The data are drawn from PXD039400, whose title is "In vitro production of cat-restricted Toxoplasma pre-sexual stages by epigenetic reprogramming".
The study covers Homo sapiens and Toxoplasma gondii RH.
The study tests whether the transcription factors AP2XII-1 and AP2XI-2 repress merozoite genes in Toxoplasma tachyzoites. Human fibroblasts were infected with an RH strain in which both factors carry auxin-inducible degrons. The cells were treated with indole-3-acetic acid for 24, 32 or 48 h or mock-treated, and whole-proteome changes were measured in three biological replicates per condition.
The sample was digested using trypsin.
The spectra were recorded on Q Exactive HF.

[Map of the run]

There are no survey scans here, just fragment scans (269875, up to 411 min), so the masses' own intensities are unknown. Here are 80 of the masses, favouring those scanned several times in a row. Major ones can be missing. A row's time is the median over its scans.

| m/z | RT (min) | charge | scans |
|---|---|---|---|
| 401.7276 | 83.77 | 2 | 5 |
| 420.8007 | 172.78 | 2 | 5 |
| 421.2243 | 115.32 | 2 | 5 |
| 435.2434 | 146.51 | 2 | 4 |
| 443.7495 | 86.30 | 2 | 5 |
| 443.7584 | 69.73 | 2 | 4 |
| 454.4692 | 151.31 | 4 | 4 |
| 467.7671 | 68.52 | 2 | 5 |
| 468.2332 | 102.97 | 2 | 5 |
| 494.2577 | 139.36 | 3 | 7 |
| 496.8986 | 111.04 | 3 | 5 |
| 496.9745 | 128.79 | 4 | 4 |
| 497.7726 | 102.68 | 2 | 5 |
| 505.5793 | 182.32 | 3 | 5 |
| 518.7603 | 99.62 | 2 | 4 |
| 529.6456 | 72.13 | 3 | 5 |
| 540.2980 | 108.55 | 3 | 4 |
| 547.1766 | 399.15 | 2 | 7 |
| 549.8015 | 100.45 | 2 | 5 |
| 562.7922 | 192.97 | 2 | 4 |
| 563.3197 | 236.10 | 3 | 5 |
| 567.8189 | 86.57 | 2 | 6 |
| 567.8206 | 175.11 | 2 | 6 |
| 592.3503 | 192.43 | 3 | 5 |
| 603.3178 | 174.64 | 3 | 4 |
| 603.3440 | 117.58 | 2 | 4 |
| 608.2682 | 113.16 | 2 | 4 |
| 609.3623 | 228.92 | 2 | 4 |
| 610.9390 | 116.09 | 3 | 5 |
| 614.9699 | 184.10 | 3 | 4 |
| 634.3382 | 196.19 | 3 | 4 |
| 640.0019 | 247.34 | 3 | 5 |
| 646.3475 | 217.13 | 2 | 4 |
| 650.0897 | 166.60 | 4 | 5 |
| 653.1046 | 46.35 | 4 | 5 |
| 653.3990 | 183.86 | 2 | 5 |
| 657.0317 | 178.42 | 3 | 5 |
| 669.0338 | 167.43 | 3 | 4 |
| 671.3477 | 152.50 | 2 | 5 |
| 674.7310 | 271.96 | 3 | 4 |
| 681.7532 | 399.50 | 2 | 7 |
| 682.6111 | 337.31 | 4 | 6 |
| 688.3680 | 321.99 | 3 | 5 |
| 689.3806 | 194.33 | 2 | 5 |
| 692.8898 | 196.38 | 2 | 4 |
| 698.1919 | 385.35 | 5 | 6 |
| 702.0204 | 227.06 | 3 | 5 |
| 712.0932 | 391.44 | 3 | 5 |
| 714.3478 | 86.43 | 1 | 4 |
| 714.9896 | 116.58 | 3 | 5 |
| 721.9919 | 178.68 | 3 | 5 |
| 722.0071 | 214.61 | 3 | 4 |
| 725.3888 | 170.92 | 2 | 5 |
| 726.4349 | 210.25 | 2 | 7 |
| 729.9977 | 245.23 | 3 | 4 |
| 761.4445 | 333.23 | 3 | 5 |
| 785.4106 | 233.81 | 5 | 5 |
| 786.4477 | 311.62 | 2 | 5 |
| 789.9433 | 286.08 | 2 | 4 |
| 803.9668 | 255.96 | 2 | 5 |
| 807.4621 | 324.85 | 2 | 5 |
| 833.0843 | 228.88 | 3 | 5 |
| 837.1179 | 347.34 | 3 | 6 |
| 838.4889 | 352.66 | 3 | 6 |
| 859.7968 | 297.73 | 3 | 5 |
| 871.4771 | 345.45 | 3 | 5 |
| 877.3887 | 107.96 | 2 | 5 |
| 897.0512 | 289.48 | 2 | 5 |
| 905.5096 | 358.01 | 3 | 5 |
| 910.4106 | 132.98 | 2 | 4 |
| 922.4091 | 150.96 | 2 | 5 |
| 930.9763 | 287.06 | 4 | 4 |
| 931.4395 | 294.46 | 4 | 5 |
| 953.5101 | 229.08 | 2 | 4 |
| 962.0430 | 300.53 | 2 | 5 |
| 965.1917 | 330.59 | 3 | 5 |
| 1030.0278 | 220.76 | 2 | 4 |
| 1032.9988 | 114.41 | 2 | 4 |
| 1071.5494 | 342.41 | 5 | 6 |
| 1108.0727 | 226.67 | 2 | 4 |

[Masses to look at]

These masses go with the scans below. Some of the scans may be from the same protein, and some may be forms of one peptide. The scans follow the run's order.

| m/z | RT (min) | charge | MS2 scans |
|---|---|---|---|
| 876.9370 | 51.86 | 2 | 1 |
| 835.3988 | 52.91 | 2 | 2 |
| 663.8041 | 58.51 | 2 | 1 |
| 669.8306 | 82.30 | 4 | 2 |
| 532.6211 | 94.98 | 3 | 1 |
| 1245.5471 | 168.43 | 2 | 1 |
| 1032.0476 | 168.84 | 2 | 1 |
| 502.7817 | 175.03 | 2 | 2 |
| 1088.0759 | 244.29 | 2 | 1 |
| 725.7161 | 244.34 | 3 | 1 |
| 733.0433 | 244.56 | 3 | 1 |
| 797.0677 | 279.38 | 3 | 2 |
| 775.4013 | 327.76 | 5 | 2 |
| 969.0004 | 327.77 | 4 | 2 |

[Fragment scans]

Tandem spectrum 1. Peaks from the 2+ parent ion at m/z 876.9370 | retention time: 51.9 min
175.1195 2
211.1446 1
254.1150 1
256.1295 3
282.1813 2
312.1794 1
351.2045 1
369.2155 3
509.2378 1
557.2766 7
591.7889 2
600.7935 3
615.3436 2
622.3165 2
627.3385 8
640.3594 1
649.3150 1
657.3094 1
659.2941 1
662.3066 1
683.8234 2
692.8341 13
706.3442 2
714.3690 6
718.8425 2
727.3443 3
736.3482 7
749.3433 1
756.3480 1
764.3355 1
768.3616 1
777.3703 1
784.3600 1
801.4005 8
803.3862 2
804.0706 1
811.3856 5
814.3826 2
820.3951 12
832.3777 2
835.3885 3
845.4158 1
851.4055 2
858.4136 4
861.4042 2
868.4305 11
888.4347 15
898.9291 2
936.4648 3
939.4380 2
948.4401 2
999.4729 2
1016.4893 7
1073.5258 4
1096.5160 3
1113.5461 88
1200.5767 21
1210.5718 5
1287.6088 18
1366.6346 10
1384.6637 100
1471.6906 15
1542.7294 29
Interpretation: LPASPSSPQSSSPAFHR, 0.99
Source protein: Peptidase M16 inactive domain-containing protein (TGRH88_040030, A0A7J6JYV5, Toxoplasma gondii)
Annotated peaks:
y13 1384.6637
y10 1113.5461
y15 1542.7294
y11 1200.5767
y12 1287.6088
y14 1471.6906
y8 888.4347
y13^2+ 692.8341
y16^2+ 820.3951
precursor-NH3^2+ 868.4305
y7 801.4005
y5 627.3385
y10^2+ 557.2766
y9 1016.4893
y14^2+ 736.3482
y6 714.3690
y16-H2O^2+ 811.3856
y10-NH3 1096.5160
y11^2+ 600.7935
internal PAS 256.1295
b4 369.2155
y14-H2O^2+ 727.3443
y9-NH3 999.4729
y13-H2O^2+ 683.8234
y1 175.1195
y11-H2O^2+ 591.7889
b7-H2O 622.3165
b3 282.1813
b2 211.1446
b4-H2O 351.2045
y2 312.1794

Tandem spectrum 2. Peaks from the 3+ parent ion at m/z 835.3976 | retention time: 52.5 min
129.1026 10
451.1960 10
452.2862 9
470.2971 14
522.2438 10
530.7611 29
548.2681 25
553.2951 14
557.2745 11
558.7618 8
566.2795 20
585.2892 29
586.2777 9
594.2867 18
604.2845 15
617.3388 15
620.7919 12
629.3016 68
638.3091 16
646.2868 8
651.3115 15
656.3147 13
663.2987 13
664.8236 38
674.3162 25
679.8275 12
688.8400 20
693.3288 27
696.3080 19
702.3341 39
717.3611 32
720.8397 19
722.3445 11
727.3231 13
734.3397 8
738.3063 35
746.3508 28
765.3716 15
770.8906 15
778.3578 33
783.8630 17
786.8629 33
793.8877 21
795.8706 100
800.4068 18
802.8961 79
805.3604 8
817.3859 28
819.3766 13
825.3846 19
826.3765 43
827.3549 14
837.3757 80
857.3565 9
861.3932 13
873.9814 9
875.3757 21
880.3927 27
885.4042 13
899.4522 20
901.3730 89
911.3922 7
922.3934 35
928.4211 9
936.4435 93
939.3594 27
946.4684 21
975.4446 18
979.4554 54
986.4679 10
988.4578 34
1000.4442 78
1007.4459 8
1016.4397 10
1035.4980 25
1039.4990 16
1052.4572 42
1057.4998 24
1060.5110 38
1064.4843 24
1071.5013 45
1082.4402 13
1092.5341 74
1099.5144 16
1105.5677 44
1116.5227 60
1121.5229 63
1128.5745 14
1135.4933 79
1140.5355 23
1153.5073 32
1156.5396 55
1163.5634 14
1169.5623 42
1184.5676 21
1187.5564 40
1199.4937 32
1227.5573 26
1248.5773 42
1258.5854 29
Interpretation: TEVHHLTQNAGSAGVVYSEM[Oxidation]EAR selected as M+2, 0.99
Source protein: Peptidase M16 inactive domain-containing protein (TGRH88_040030, A0A7J6JYV5, Toxoplasma gondii)
Annotated peaks:
y8-CH4SO 936.4435
y7 901.3730
y7-CH4SO 837.3757
y8 1000.4442
y10-CH4SO 1092.5341
b12-H2O^2+ 629.3016
y10 1156.5396
b14^2+ 702.3341
b9 1060.5110
b13-H2O^2+ 664.8236
y6 738.3063
b6 717.3611
b9^2+ 530.7611
b12-NH3 1258.5854
b14-H2O^2+ 693.3288
y11 1227.5573
b20^2+ 1064.4843
b8 946.4684
b10^2+ 566.2795
b7-H2O 800.4068
b12^2+ 638.3091
y9 1099.5144
b5 604.2845
y11-CH4SO 1163.5634
b10-H2O^2+ 557.2745
y4 522.2438
y7^2+ 451.1960
b5-H2O 586.2777

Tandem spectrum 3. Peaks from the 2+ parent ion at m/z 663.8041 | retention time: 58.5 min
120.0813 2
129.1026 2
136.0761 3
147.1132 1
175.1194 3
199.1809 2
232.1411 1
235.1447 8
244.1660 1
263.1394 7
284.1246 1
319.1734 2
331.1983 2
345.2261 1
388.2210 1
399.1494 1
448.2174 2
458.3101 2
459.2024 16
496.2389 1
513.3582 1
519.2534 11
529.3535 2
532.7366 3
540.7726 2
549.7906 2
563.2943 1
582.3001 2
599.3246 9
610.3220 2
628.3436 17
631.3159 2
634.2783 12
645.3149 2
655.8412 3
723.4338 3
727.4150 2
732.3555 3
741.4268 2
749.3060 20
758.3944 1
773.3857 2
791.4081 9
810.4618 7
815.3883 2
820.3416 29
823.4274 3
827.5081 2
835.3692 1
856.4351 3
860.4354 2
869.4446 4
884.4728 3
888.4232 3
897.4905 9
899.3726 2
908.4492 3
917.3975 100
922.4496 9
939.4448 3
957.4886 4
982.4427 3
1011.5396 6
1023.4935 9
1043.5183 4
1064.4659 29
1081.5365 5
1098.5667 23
Interpretation: VYFPADDAESGR, 0.99
Source protein: Peptidase M16 inactive domain-containing protein (TGRH88_040030, A0A7J6JYV5, Toxoplasma gondii)
Annotated peaks:
y9 917.3975
y10 1064.4659
y8 820.3416
y7 749.3060
y9^2+ 459.2024
y6 634.2783
y5 519.2534
a2 235.1447
b2 263.1394
y1 175.1194
imm(Y) 136.0761
y10^2+ 532.7366
y3 319.1734
y4 448.2174
imm(F) 120.0813
internal PAD 284.1246
y2 232.1411
internal PADD 399.1494

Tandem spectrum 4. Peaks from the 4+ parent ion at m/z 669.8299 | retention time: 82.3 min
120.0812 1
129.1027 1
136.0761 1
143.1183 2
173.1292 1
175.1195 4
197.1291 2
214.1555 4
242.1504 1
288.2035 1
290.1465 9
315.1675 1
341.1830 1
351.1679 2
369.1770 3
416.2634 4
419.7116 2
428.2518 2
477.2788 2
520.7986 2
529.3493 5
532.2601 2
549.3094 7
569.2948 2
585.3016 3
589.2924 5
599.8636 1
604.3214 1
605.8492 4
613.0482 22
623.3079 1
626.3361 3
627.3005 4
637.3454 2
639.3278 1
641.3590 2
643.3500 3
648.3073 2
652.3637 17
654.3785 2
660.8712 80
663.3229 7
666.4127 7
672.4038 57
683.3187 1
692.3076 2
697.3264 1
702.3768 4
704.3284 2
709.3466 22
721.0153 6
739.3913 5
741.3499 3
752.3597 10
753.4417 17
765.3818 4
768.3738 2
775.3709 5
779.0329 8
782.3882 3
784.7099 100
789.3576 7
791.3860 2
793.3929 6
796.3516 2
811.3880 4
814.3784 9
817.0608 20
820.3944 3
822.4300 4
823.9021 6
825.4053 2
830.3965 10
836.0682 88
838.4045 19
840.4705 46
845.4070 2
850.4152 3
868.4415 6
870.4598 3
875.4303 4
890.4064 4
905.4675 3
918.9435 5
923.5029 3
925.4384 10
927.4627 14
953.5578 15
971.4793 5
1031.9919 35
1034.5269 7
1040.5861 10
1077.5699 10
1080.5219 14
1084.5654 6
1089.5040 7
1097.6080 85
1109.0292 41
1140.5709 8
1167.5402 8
Interpretation: AVGPPEHGERPLAFSGERPWTDDR, 0.75 or other, 0.25
Source protein: Peptidase M16 inactive domain-containing protein (TGRH88_040030, A0A7J6JYV5, Toxoplasma gondii), if the peptide is right
Annotated peaks:
y20^3+ 784.7099
y22^3+ 836.0682
y18^3+ 709.3466
y21^4+ 613.0482
y21^3+ 817.0608
y19^3+ 752.3597
y2 290.1465
y6 789.3576
b16-NH3^2+ 793.3929
y14^2+ 823.9021
y13^2+ 775.3709
y22^4+ 627.3005
y1 175.1195
a2 143.1183
y5 692.3076
imm(F) 120.0812
y11^2+ 683.3187
Likely co-fragmented peptide: QLGSLSSHLQLR (2+, m/z 669.88): b2 242.1504, y2 288.2035, y3 416.2634, y4 529.3493, y6 753.4417, y7 840.4705, b9 923.5029, y8 953.5578, y9 1040.5861, y10 1097.6080

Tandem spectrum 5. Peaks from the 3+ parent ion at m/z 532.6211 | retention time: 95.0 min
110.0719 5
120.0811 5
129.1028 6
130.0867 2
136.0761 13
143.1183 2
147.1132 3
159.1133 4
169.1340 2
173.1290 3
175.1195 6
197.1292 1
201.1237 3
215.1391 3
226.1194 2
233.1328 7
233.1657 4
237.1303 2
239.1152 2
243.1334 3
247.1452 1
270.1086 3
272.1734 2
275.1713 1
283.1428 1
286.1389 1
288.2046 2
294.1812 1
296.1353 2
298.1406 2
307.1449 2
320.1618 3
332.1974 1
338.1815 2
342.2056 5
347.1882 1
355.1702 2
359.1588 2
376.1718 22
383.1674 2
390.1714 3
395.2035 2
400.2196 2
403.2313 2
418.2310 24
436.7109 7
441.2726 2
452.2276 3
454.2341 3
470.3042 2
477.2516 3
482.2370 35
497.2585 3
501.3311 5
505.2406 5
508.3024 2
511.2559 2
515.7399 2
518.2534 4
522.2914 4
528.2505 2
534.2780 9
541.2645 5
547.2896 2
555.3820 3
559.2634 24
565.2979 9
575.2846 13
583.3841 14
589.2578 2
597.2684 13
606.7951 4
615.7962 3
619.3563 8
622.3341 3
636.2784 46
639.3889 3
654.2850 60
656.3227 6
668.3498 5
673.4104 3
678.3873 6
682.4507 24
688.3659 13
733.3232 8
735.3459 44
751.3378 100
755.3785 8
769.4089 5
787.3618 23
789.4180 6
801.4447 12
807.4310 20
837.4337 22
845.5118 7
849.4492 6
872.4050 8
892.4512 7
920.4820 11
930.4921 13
Interpretation: KLVELVYPGDSGYR, 0.99
Source protein: Peptidase M16 inactive domain-containing protein (TGRH88_040030, A0A7J6JYV5, Toxoplasma gondii)
Annotated peaks:
y7 751.3378
y6 654.2850
y6-H2O 636.2784
y4 482.2370
b6 682.4507
y7^2+ 376.1718
b5 583.3841
imm(Y) 136.0761
y5 597.2684
y7-H2O 733.3232
b7 845.5118
y1 175.1195
internal LVE 342.2056
internal EL-CO 215.1391
y12^3+ 452.2276
internal EL 243.1334
internal PGD 270.1086
internal VELV 441.2726
y3 395.2035
b4 470.3042
y2 338.1815

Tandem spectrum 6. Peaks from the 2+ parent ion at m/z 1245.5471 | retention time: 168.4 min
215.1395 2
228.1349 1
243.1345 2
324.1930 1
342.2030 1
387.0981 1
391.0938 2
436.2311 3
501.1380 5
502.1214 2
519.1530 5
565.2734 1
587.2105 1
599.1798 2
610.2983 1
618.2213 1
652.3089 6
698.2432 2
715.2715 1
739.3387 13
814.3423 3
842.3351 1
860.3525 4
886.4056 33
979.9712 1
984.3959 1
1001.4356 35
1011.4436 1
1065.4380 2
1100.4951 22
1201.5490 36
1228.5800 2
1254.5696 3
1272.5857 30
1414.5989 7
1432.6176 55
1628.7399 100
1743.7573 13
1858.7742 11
Interpretation: ELVQC[Carbamidomethyl]DDPVC[Carbamidomethyl]ATVDFSSENFR selected as M+2, 0.99
Source protein: Peptidase M16 inactive domain-containing protein (TGRH88_040030, A0A7J6JYV5, Toxoplasma gondii)
Annotated peaks:
y14 1628.7399
y12 1432.6176
y10 1201.5490
y8 1001.4356
y7 886.4056
y11 1272.5857
y9 1100.4951
y6 739.3387
y15 1743.7573
y12-H2O 1414.5989
y5 652.3089
internal QC[Carbamidomethyl]DD 519.1530
b7 860.3525
y11-H2O 1254.5696
y3 436.2311
b2 243.1345
internal C[Carbamidomethyl]DD 391.0938
y18-NH3^2+ 1065.4380
a2 215.1395
b7-H2O 842.3351
b3-H2O 324.1930
y4 565.2734
internal VQ 228.1349
b3 342.2030

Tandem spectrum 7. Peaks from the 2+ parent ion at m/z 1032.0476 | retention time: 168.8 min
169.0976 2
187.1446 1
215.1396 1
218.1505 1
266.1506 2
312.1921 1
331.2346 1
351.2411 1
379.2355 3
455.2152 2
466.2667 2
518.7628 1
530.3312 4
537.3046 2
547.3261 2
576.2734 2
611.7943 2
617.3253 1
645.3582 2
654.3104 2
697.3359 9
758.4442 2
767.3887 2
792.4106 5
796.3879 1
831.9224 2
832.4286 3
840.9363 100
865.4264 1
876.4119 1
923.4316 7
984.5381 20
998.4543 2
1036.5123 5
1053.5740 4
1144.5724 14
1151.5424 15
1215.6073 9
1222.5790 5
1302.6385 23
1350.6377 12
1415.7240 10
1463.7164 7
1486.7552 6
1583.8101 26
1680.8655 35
Interpretation: TLPAPPALSAC[Carbamidomethyl]PELDAQIAK, 0.99
Source protein: Peptidase M16 inactive domain-containing protein (TGRH88_040030, A0A7J6JYV5, Toxoplasma gondii)
Annotated peaks:
y16^2+ 840.9363
y16 1680.8655
y15 1583.8101
y12 1302.6385
y9 984.5381
y10 1144.5724
y13 1415.7240
y11 1215.6073
y14 1486.7552
y15^2+ 792.4106
y5 530.3312
internal LPAP 379.2355
y16-NH3^2+ 832.4286
internal PELDAQ 654.3104
internal PELD 455.2152
internal PAPPAL 547.3261
y7 758.4442
internal PAP 266.1506
internal PPALS 466.2667
y6 645.3582
internal PPALSA 537.3046
internal PA 169.0976
a2 187.1446
b3 312.1921
y3 331.2346
y2 218.1505
b2 215.1396

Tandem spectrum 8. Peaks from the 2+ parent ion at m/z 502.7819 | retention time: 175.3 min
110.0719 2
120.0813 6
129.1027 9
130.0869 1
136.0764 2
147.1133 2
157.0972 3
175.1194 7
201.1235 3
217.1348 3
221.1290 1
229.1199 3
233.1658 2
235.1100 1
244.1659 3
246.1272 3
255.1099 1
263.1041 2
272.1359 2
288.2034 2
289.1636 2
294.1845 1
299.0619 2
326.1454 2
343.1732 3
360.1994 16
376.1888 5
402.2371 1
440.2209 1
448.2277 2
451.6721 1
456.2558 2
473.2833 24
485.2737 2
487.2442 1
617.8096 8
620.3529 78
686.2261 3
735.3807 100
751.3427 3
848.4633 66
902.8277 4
Interpretation: GVLDFLANR, 0.99
Source protein: Peptidase M16 inactive domain-containing protein (TGRH88_040030, A0A7J6JYV5, Toxoplasma gondii)
Annotated peaks:
y6 735.3807
y5 620.3529
y7 848.4633
y4 473.2833
y3 360.1994
a2 129.1027
y1 175.1194
imm(F) 120.0813
internal LDF 376.1888
y3-NH3 343.1732
internal LD 229.1199
internal LD-CO 201.1235
b2 157.0972
y2-NH3 272.1359
y4-NH3 456.2558
y2 289.1636
internal DF 263.1041
internal DF-CO 235.1100

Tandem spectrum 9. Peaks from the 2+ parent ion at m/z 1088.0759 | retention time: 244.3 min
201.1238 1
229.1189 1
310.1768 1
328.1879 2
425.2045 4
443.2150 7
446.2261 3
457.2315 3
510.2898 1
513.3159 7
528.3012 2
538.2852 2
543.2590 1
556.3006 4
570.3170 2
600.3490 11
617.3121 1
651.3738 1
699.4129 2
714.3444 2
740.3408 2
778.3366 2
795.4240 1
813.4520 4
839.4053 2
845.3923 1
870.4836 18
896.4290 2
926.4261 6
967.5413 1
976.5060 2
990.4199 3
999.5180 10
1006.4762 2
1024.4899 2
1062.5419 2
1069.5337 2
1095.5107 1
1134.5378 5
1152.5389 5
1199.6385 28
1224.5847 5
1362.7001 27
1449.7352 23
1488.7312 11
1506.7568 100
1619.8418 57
Interpretation: EVVDILGSYLSEGNVSPLQR, 0.99
Source protein: Peptidase M16 inactive domain-containing protein (TGRH88_040030, A0A7J6JYV5, Toxoplasma gondii)
Annotated peaks:
y14 1506.7568
y15 1619.8418
y11 1199.6385
y13 1449.7352
y8 870.4836
y5 600.3490
y14-H2O 1488.7312
y9 999.5180
y4 513.3159
b4 443.2150
b5 556.3006
y7 813.4520
b4-H2O 425.2045
b9 976.5060
y10-NH3 1069.5337
a5 528.3012
b5-H2O 538.2852
y6 699.4129
b3 328.1879
b2 229.1189
a2 201.1238
b3-H2O 310.1768
b8-H2O 795.4240
b6-H2O 651.3738

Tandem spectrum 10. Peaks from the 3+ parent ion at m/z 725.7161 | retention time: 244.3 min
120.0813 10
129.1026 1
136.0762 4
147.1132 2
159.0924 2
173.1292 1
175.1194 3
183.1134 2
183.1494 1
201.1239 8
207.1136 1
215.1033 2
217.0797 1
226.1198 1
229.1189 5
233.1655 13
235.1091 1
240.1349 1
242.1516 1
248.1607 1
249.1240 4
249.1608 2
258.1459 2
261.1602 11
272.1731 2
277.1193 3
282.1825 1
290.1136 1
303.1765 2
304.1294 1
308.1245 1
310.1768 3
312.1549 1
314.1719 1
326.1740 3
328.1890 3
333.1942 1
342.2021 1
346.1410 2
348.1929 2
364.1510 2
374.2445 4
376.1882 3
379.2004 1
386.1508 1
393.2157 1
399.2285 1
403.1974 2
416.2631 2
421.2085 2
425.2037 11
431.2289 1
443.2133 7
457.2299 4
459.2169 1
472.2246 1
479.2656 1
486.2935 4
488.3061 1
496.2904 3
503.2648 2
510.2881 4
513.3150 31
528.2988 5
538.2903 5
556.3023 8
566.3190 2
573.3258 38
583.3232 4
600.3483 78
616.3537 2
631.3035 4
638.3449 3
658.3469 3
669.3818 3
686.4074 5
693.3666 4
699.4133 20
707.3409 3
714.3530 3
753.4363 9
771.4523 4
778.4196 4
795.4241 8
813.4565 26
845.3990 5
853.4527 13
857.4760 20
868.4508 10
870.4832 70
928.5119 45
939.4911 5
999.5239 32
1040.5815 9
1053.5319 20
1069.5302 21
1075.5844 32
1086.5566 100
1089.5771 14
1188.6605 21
Same neutral mass as scan 9, at another charge and at about the same time. Shared peaks include that scan's b4, b5, y4, y5, y6, y7, y8 and y9.
Interpretation: EVVDILGSYLSEGNVSPLQR, 0.99
Source protein: Peptidase M16 inactive domain-containing protein (TGRH88_040030, A0A7J6JYV5, Toxoplasma gondii)
Annotated peaks:
y10 1086.5566
y5 600.3483
y8 870.4832
y9 999.5239
y4 513.3150
y7 813.4565
y10-NH3 1069.5302
y6 699.4133
b10 1089.5771
y8-NH3 853.4527
b4-H2O 425.2037
b8-H2O 795.4241
a2 201.1239
b5 556.3023
b4 443.2133
b2 229.1189
b5-H2O 538.2903
imm(Y) 136.0762
y5-NH3 583.3232
y4-NH3 496.2904
b6 669.3818
y1 175.1194
b3 328.1890
b3-H2O 310.1768
y2 303.1765
y3 416.2631
internal VD 215.1033
internal LGS 258.1459
internal LGSY 421.2085
internal GSY 308.1245
internal GSY-H2O 290.1136
internal DIL 342.2021
internal VVD 314.1719
internal LQ 242.1516
internal LGS-H2O 240.1349
Likely co-fragmented peptide: FILFAGNLPLDTK (2+, m/z 724.91): y1 147.1132, y2 248.1607, b2 261.1602, b3 374.2445, y5 573.3258, y6 686.4074, y8 857.4760, y9 928.5119, y10 1075.5844, y11 1188.6605

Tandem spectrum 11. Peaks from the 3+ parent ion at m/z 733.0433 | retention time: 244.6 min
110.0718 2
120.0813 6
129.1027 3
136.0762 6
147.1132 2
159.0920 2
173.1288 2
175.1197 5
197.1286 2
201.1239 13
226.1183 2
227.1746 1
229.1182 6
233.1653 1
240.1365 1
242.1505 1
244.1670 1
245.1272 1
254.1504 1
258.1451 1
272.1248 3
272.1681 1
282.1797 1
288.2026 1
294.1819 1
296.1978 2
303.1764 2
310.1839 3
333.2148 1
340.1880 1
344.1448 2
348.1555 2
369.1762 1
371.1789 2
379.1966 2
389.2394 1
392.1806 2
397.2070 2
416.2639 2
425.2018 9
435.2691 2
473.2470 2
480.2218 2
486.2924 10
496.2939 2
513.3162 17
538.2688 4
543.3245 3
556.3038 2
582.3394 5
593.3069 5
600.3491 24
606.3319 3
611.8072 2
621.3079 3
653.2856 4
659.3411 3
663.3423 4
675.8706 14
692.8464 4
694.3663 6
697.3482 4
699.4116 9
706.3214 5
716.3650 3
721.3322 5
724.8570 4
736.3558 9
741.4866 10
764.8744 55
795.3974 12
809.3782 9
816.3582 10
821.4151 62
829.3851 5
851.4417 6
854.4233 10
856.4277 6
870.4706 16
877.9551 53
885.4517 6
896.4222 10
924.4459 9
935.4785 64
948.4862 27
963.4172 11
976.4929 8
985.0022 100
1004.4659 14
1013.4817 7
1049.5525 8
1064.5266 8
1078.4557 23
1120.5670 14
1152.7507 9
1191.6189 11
Compared with scan 9, the neutral mass is about 21.97 Da heavier. Recurring here: scan 9's b2, b5, b9, y4, y5, y6 and y8.
Interpretation: EVVDILGSYLSEGNVSPLQR plus a sodium ion in place of a proton (+21.982 Da), site not determined, 0.90
Source protein: Peptidase M16 inactive domain-containing protein (TGRH88_040030, A0A7J6JYV5, Toxoplasma gondii)
Annotated peaks:
y18^2+ 985.0022
y17^2+ 935.4785
y15^2+ 821.4151
y14^2+ 764.8744
y16^2+ 877.9551
y5 600.3491
y4 513.3162
y8 870.4706
y9-NH3 1004.4659
a2 201.1239
y13^2+ 736.3558
y6 699.4116
b4-H2O 425.2018
b9 976.4929
imm(Y) 136.0762
b2 229.1182
y1 175.1197
y5-H2O 582.3394
y12^2+ 692.8464
b5 556.3038
y2 303.1764
y4-NH3 496.2939
y3 416.2639
internal LGS 258.1451
internal IL 227.1746
internal LQ 242.1505
internal LGS-H2O 240.1365

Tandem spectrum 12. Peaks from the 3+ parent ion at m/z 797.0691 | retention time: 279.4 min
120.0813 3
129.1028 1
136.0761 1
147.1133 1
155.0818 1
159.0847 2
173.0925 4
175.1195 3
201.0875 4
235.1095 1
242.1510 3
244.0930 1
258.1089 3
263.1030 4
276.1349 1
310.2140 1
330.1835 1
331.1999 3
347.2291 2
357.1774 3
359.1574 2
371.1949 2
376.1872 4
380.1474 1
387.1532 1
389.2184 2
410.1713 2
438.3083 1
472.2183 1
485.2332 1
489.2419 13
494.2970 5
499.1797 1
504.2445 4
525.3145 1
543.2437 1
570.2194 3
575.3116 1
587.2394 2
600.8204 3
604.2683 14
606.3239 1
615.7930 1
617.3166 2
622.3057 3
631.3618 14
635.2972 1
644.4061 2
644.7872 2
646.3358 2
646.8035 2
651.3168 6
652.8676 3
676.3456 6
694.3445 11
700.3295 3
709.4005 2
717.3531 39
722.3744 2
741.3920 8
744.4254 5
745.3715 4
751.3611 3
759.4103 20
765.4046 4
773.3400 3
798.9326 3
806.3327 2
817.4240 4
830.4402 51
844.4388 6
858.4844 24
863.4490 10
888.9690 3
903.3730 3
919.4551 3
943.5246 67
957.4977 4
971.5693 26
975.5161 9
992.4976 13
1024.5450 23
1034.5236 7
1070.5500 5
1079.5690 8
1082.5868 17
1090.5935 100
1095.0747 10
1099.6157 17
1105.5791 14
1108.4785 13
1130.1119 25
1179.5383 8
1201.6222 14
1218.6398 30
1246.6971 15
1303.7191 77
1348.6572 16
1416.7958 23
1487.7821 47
Interpretation: AEGEGGNSAEALGFQLVQHFSLK, 0.99
Source protein: Peptidase M16 inactive domain-containing protein (TGRH88_040030, A0A7J6JYV5, Toxoplasma gondii)
Annotated peaks:
y11 1303.7191
y8 971.5693
y7 858.4844
y12 1416.7958
y6 759.4103
y9 1099.6157
y10 1246.6971
y5 631.3618
y13^2+ 744.4254
y4 494.2970
b2 201.0875
a2 173.0925
b3 258.1089
imm(F) 120.0813
internal ALG 242.1510
y3 347.2291
internal FQL 389.2184
a4 359.1574
internal EALG 371.1949
b4 387.1532
y1-H2O 129.1028
y1 147.1133
internal GEG 244.0930

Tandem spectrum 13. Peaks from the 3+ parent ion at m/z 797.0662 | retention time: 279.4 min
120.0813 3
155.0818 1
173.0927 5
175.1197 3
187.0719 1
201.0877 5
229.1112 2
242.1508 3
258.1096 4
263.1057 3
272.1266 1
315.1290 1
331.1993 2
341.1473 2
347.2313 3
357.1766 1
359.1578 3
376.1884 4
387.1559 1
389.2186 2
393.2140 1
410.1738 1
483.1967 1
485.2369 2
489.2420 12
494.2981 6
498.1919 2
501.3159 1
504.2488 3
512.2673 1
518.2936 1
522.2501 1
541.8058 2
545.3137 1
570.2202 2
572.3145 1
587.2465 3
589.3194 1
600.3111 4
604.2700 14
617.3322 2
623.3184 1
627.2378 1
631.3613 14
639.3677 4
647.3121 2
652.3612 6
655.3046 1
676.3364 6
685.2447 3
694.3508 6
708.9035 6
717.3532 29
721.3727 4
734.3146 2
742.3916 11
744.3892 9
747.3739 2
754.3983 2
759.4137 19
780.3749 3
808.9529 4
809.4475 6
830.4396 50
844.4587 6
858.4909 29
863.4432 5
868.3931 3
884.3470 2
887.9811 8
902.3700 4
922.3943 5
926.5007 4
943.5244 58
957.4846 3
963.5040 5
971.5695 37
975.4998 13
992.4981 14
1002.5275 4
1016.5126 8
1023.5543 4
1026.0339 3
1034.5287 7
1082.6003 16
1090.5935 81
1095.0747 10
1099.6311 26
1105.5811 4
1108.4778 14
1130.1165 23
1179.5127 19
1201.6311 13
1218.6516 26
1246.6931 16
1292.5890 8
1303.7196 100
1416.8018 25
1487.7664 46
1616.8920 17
The same precursor as scan 12 and at about the same time. The peaks in common include scan 12's y5, y6, y7, y8, y9, y10, y11 and y12.
Interpretation: AEGEGGNSAEALGFQLVQHFSLK, 0.99
Source protein: Peptidase M16 inactive domain-containing protein (TGRH88_040030, A0A7J6JYV5, Toxoplasma gondii)
Annotated peaks:
y11 1303.7196
y8 971.5695
y7 858.4909
y9 1099.6311
y12 1416.8018
y6 759.4137
y14 1616.8920
y9-NH3 1082.6003
y10 1246.6931
y5 631.3613
y6-NH3 742.3916
y21^2+ 1095.0747
y16^2+ 887.9811
y14^2+ isotope 809.4475
y12^2+ 708.9035
y11^2+ 652.3612
y4 494.2981
y15^2+ 844.4587
a2 173.0927
b2 201.0877
b3 258.1096
y14^2+ 808.9529
imm(F) 120.0813
y3 347.2313
b8-NH3 685.2447
internal ALG 242.1508
a4 359.1578
b10-H2O 884.3470
internal FQL 389.2186
y9-NH3^2+ 541.8058
b4 387.1559
internal VQHF 512.2673
internal AEA 272.1266

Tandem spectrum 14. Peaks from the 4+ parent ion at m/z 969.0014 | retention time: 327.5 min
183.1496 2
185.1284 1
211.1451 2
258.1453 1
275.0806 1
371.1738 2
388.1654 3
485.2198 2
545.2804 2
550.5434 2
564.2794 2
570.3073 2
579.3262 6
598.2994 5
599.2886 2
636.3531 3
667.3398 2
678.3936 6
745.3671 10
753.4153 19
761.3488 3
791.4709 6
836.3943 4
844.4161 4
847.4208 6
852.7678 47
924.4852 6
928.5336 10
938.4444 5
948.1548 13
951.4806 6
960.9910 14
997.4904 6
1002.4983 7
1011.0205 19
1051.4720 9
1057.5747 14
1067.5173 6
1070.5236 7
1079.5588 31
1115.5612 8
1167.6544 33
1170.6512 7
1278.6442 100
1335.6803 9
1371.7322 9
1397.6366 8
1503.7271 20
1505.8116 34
Interpretation: IASPLC[Carbamidomethyl]NLYATLPTEAHTDEGLPHTLEHLVFLGSR, 0.90
Source protein: Peptidase M16 inactive domain-containing protein (TGRH88_040030, A0A7J6JYV5, Toxoplasma gondii)
Annotated peaks:
y23^2+ 1278.6442
y23^3+ 852.7678
y13 1505.8116
y19^2+ 1079.5588
y13^2+ 753.4153
y18^2+ 1011.0205
y9 1057.5747
y8 928.5336
y10 1170.6512
y18-NH3^2+ 1002.4983
y7 791.4709
y17-H2O^2+ 951.4806
y6 678.3936
y5 579.3262
internal PLC[Carbamidomethyl]NL 598.2994
y11^2+ 636.3531
internal LC[Carbamidomethyl]N 388.1654
internal PLC[Carbamidomethyl] 371.1738
internal PLC[Carbamidomethyl]N 485.2198
internal PL 211.1451
internal PL-CO 183.1496
internal C[Carbamidomethyl]N 275.0806
b2 185.1284
internal LGS 258.1453

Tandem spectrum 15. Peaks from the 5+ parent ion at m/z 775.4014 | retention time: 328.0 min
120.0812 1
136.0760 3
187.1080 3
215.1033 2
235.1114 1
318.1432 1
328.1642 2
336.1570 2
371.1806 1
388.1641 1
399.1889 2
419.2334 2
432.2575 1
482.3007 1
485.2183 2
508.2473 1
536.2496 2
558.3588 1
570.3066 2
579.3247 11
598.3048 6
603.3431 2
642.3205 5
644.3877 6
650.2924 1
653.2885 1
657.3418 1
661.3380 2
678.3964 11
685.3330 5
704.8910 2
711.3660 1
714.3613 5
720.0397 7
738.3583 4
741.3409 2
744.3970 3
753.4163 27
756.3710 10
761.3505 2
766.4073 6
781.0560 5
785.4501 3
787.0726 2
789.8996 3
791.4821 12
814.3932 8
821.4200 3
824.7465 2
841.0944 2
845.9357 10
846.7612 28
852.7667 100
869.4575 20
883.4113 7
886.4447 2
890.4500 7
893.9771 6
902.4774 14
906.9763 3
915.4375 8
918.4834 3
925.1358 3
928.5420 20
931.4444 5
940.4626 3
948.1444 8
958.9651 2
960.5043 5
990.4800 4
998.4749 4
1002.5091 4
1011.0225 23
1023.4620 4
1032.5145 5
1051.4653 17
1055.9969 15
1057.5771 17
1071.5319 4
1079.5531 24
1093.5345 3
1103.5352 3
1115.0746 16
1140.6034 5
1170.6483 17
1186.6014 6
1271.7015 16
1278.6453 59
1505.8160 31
Same neutral mass as scan 14, in a different charge state. Shared peaks include scan 14's y9, y10, y13, y13^2+, y18^2+, y19^2+, y23^2+ and y23^3+.
Interpretation: IASPLC[Carbamidomethyl]NLYATLPTEAHTDEGLPHTLEHLVFLGSR, 0.99
Source protein: Peptidase M16 inactive domain-containing protein (TGRH88_040030, A0A7J6JYV5, Toxoplasma gondii)
Annotated peaks:
y23^3+ 852.7667
y23^2+ 1278.6453
y13 1505.8160
y13^2+ 753.4163
y19^2+ 1079.5531
y18^2+ 1011.0225
b8 869.4575
y8 928.5420
y10 1170.6483
y9 1057.5771
y20^2+ 1115.0746
y11 1271.7015
y7 791.4821
y5 579.3247
y6 678.3964
b7 756.3710
y24^3+ 890.4500
y19^3+ 720.0397
internal PLC[Carbamidomethyl]NL 598.3048
b11-H2O 1186.6014
y16-H2O^2+ 893.9771
b9 1032.5145
y17^2+ 960.5043
b6 642.3205
y18-NH3^2+ 1002.5091
b7-H2O 738.3583
b10 1103.5352
imm(Y) 136.0760
y13-H2O^2+ 744.3970
internal PTEAH 536.2496
y12^2+ 704.8910
internal PTEA 399.1889
internal PLC[Carbamidomethyl]N 485.2183
internal YAT 336.1570
internal LC[Carbamidomethyl]N 388.1641
b5 482.3007
imm(F) 120.0812
internal YAT-H2O 318.1432
y4 432.2575

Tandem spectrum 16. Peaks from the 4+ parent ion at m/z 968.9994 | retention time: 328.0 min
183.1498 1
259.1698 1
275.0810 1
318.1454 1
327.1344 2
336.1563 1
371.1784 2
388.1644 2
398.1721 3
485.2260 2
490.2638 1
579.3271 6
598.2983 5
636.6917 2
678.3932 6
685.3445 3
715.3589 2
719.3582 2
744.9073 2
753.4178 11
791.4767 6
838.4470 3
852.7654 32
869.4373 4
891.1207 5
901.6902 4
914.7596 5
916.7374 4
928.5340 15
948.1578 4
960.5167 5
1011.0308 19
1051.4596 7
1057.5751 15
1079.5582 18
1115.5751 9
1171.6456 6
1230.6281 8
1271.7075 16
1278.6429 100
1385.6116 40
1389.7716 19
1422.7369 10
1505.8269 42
Same neutral mass as scan 15, at another charge and at about the same time. Shared peaks include that scan's y11, y13, y13^2+, y17^2+, y18^2+, y19^2+, y23^2+ and y23^3+.
Interpretation: IASPLC[Carbamidomethyl]NLYATLPTEAHTDEGLPHTLEHLVFLGSR, 0.90
Source protein: Peptidase M16 inactive domain-containing protein (TGRH88_040030, A0A7J6JYV5, Toxoplasma gondii)
Annotated peaks:
y23^2+ 1278.6429
y13 1505.8269
y23^3+ 852.7654
y18^2+ 1011.0308
y19^2+ 1079.5582
y11 1271.7075
y8 928.5340
y9 1057.5751
y13^2+ 753.4178
y7 791.4767
y5 579.3271
y6 678.3932
internal PLC[Carbamidomethyl]NL 598.2983
y17^2+ 960.5167
y13-NH3^2+ 744.9073
internal LC[Carbamidomethyl]N 388.1644
internal YAT 336.1563
internal C[Carbamidomethyl]N 275.0810
internal YAT-H2O 318.1454

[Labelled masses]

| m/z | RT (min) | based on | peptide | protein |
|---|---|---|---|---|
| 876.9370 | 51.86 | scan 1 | LPASPSSPQSSSPAFHR | Peptidase M16 inactive domain-containing protein (A0A7J6JYV5) |
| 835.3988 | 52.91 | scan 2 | TEVHHLTQNAGSAGVVYSEM[Oxidation]EAR selected as M+2 | Peptidase M16 inactive domain-containing protein (A0A7J6JYV5) |
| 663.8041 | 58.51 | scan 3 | VYFPADDAESGR | Peptidase M16 inactive domain-containing protein (A0A7J6JYV5) |
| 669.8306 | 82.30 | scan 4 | AVGPPEHGERPLAFSGERPWTDDR (uncertain) | Peptidase M16 inactive domain-containing protein (A0A7J6JYV5), if the peptide is right |
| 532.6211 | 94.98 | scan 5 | KLVELVYPGDSGYR | Peptidase M16 inactive domain-containing protein (A0A7J6JYV5) |
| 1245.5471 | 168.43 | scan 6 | ELVQC[Carbamidomethyl]DDPVC[Carbamidomethyl]ATVDFSSENFR selected as M+2 | Peptidase M16 inactive domain-containing protein (A0A7J6JYV5) |
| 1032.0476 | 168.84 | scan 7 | TLPAPPALSAC[Carbamidomethyl]PELDAQIAK | Peptidase M16 inactive domain-containing protein (A0A7J6JYV5) |
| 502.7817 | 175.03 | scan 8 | GVLDFLANR | Peptidase M16 inactive domain-containing protein (A0A7J6JYV5) |
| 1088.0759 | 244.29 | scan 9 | EVVDILGSYLSEGNVSPLQR | Peptidase M16 inactive domain-containing protein (A0A7J6JYV5) |
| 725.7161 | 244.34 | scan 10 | EVVDILGSYLSEGNVSPLQR | Peptidase M16 inactive domain-containing protein (A0A7J6JYV5) |
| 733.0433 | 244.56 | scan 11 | EVVDILGSYLSEGNVSPLQR + a sodium ion in place of a proton (+21.982 Da) (site open) | Peptidase M16 inactive domain-containing protein (A0A7J6JYV5) |
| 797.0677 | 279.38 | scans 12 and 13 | AEGEGGNSAEALGFQLVQHFSLK | Peptidase M16 inactive domain-containing protein (A0A7J6JYV5) |
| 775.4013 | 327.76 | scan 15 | IASPLC[Carbamidomethyl]NLYATLPTEAHTDEGLPHTLEHLVFLGSR | Peptidase M16 inactive domain-containing protein (A0A7J6JYV5) |
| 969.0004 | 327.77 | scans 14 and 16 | IASPLC[Carbamidomethyl]NLYATLPTEAHTDEGLPHTLEHLVFLGSR | Peptidase M16 inactive domain-containing protein (A0A7J6JYV5) |

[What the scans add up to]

- Scans 1, 2, 3, 5, 6, 7, 8, 9, 10, 11, 12, 13, 14, 15 and 16: 10 peptides of Peptidase M16 inactive domain-containing protein (TGRH88_040030, A0A7J6JYV5, Toxoplasma gondii). These scans cover residues 55-77, 98-132, 138-146, 196-218, 229-242, 302-321, 349-377 and 394-434 of its 1353 residues. Scan 4 may belong here too.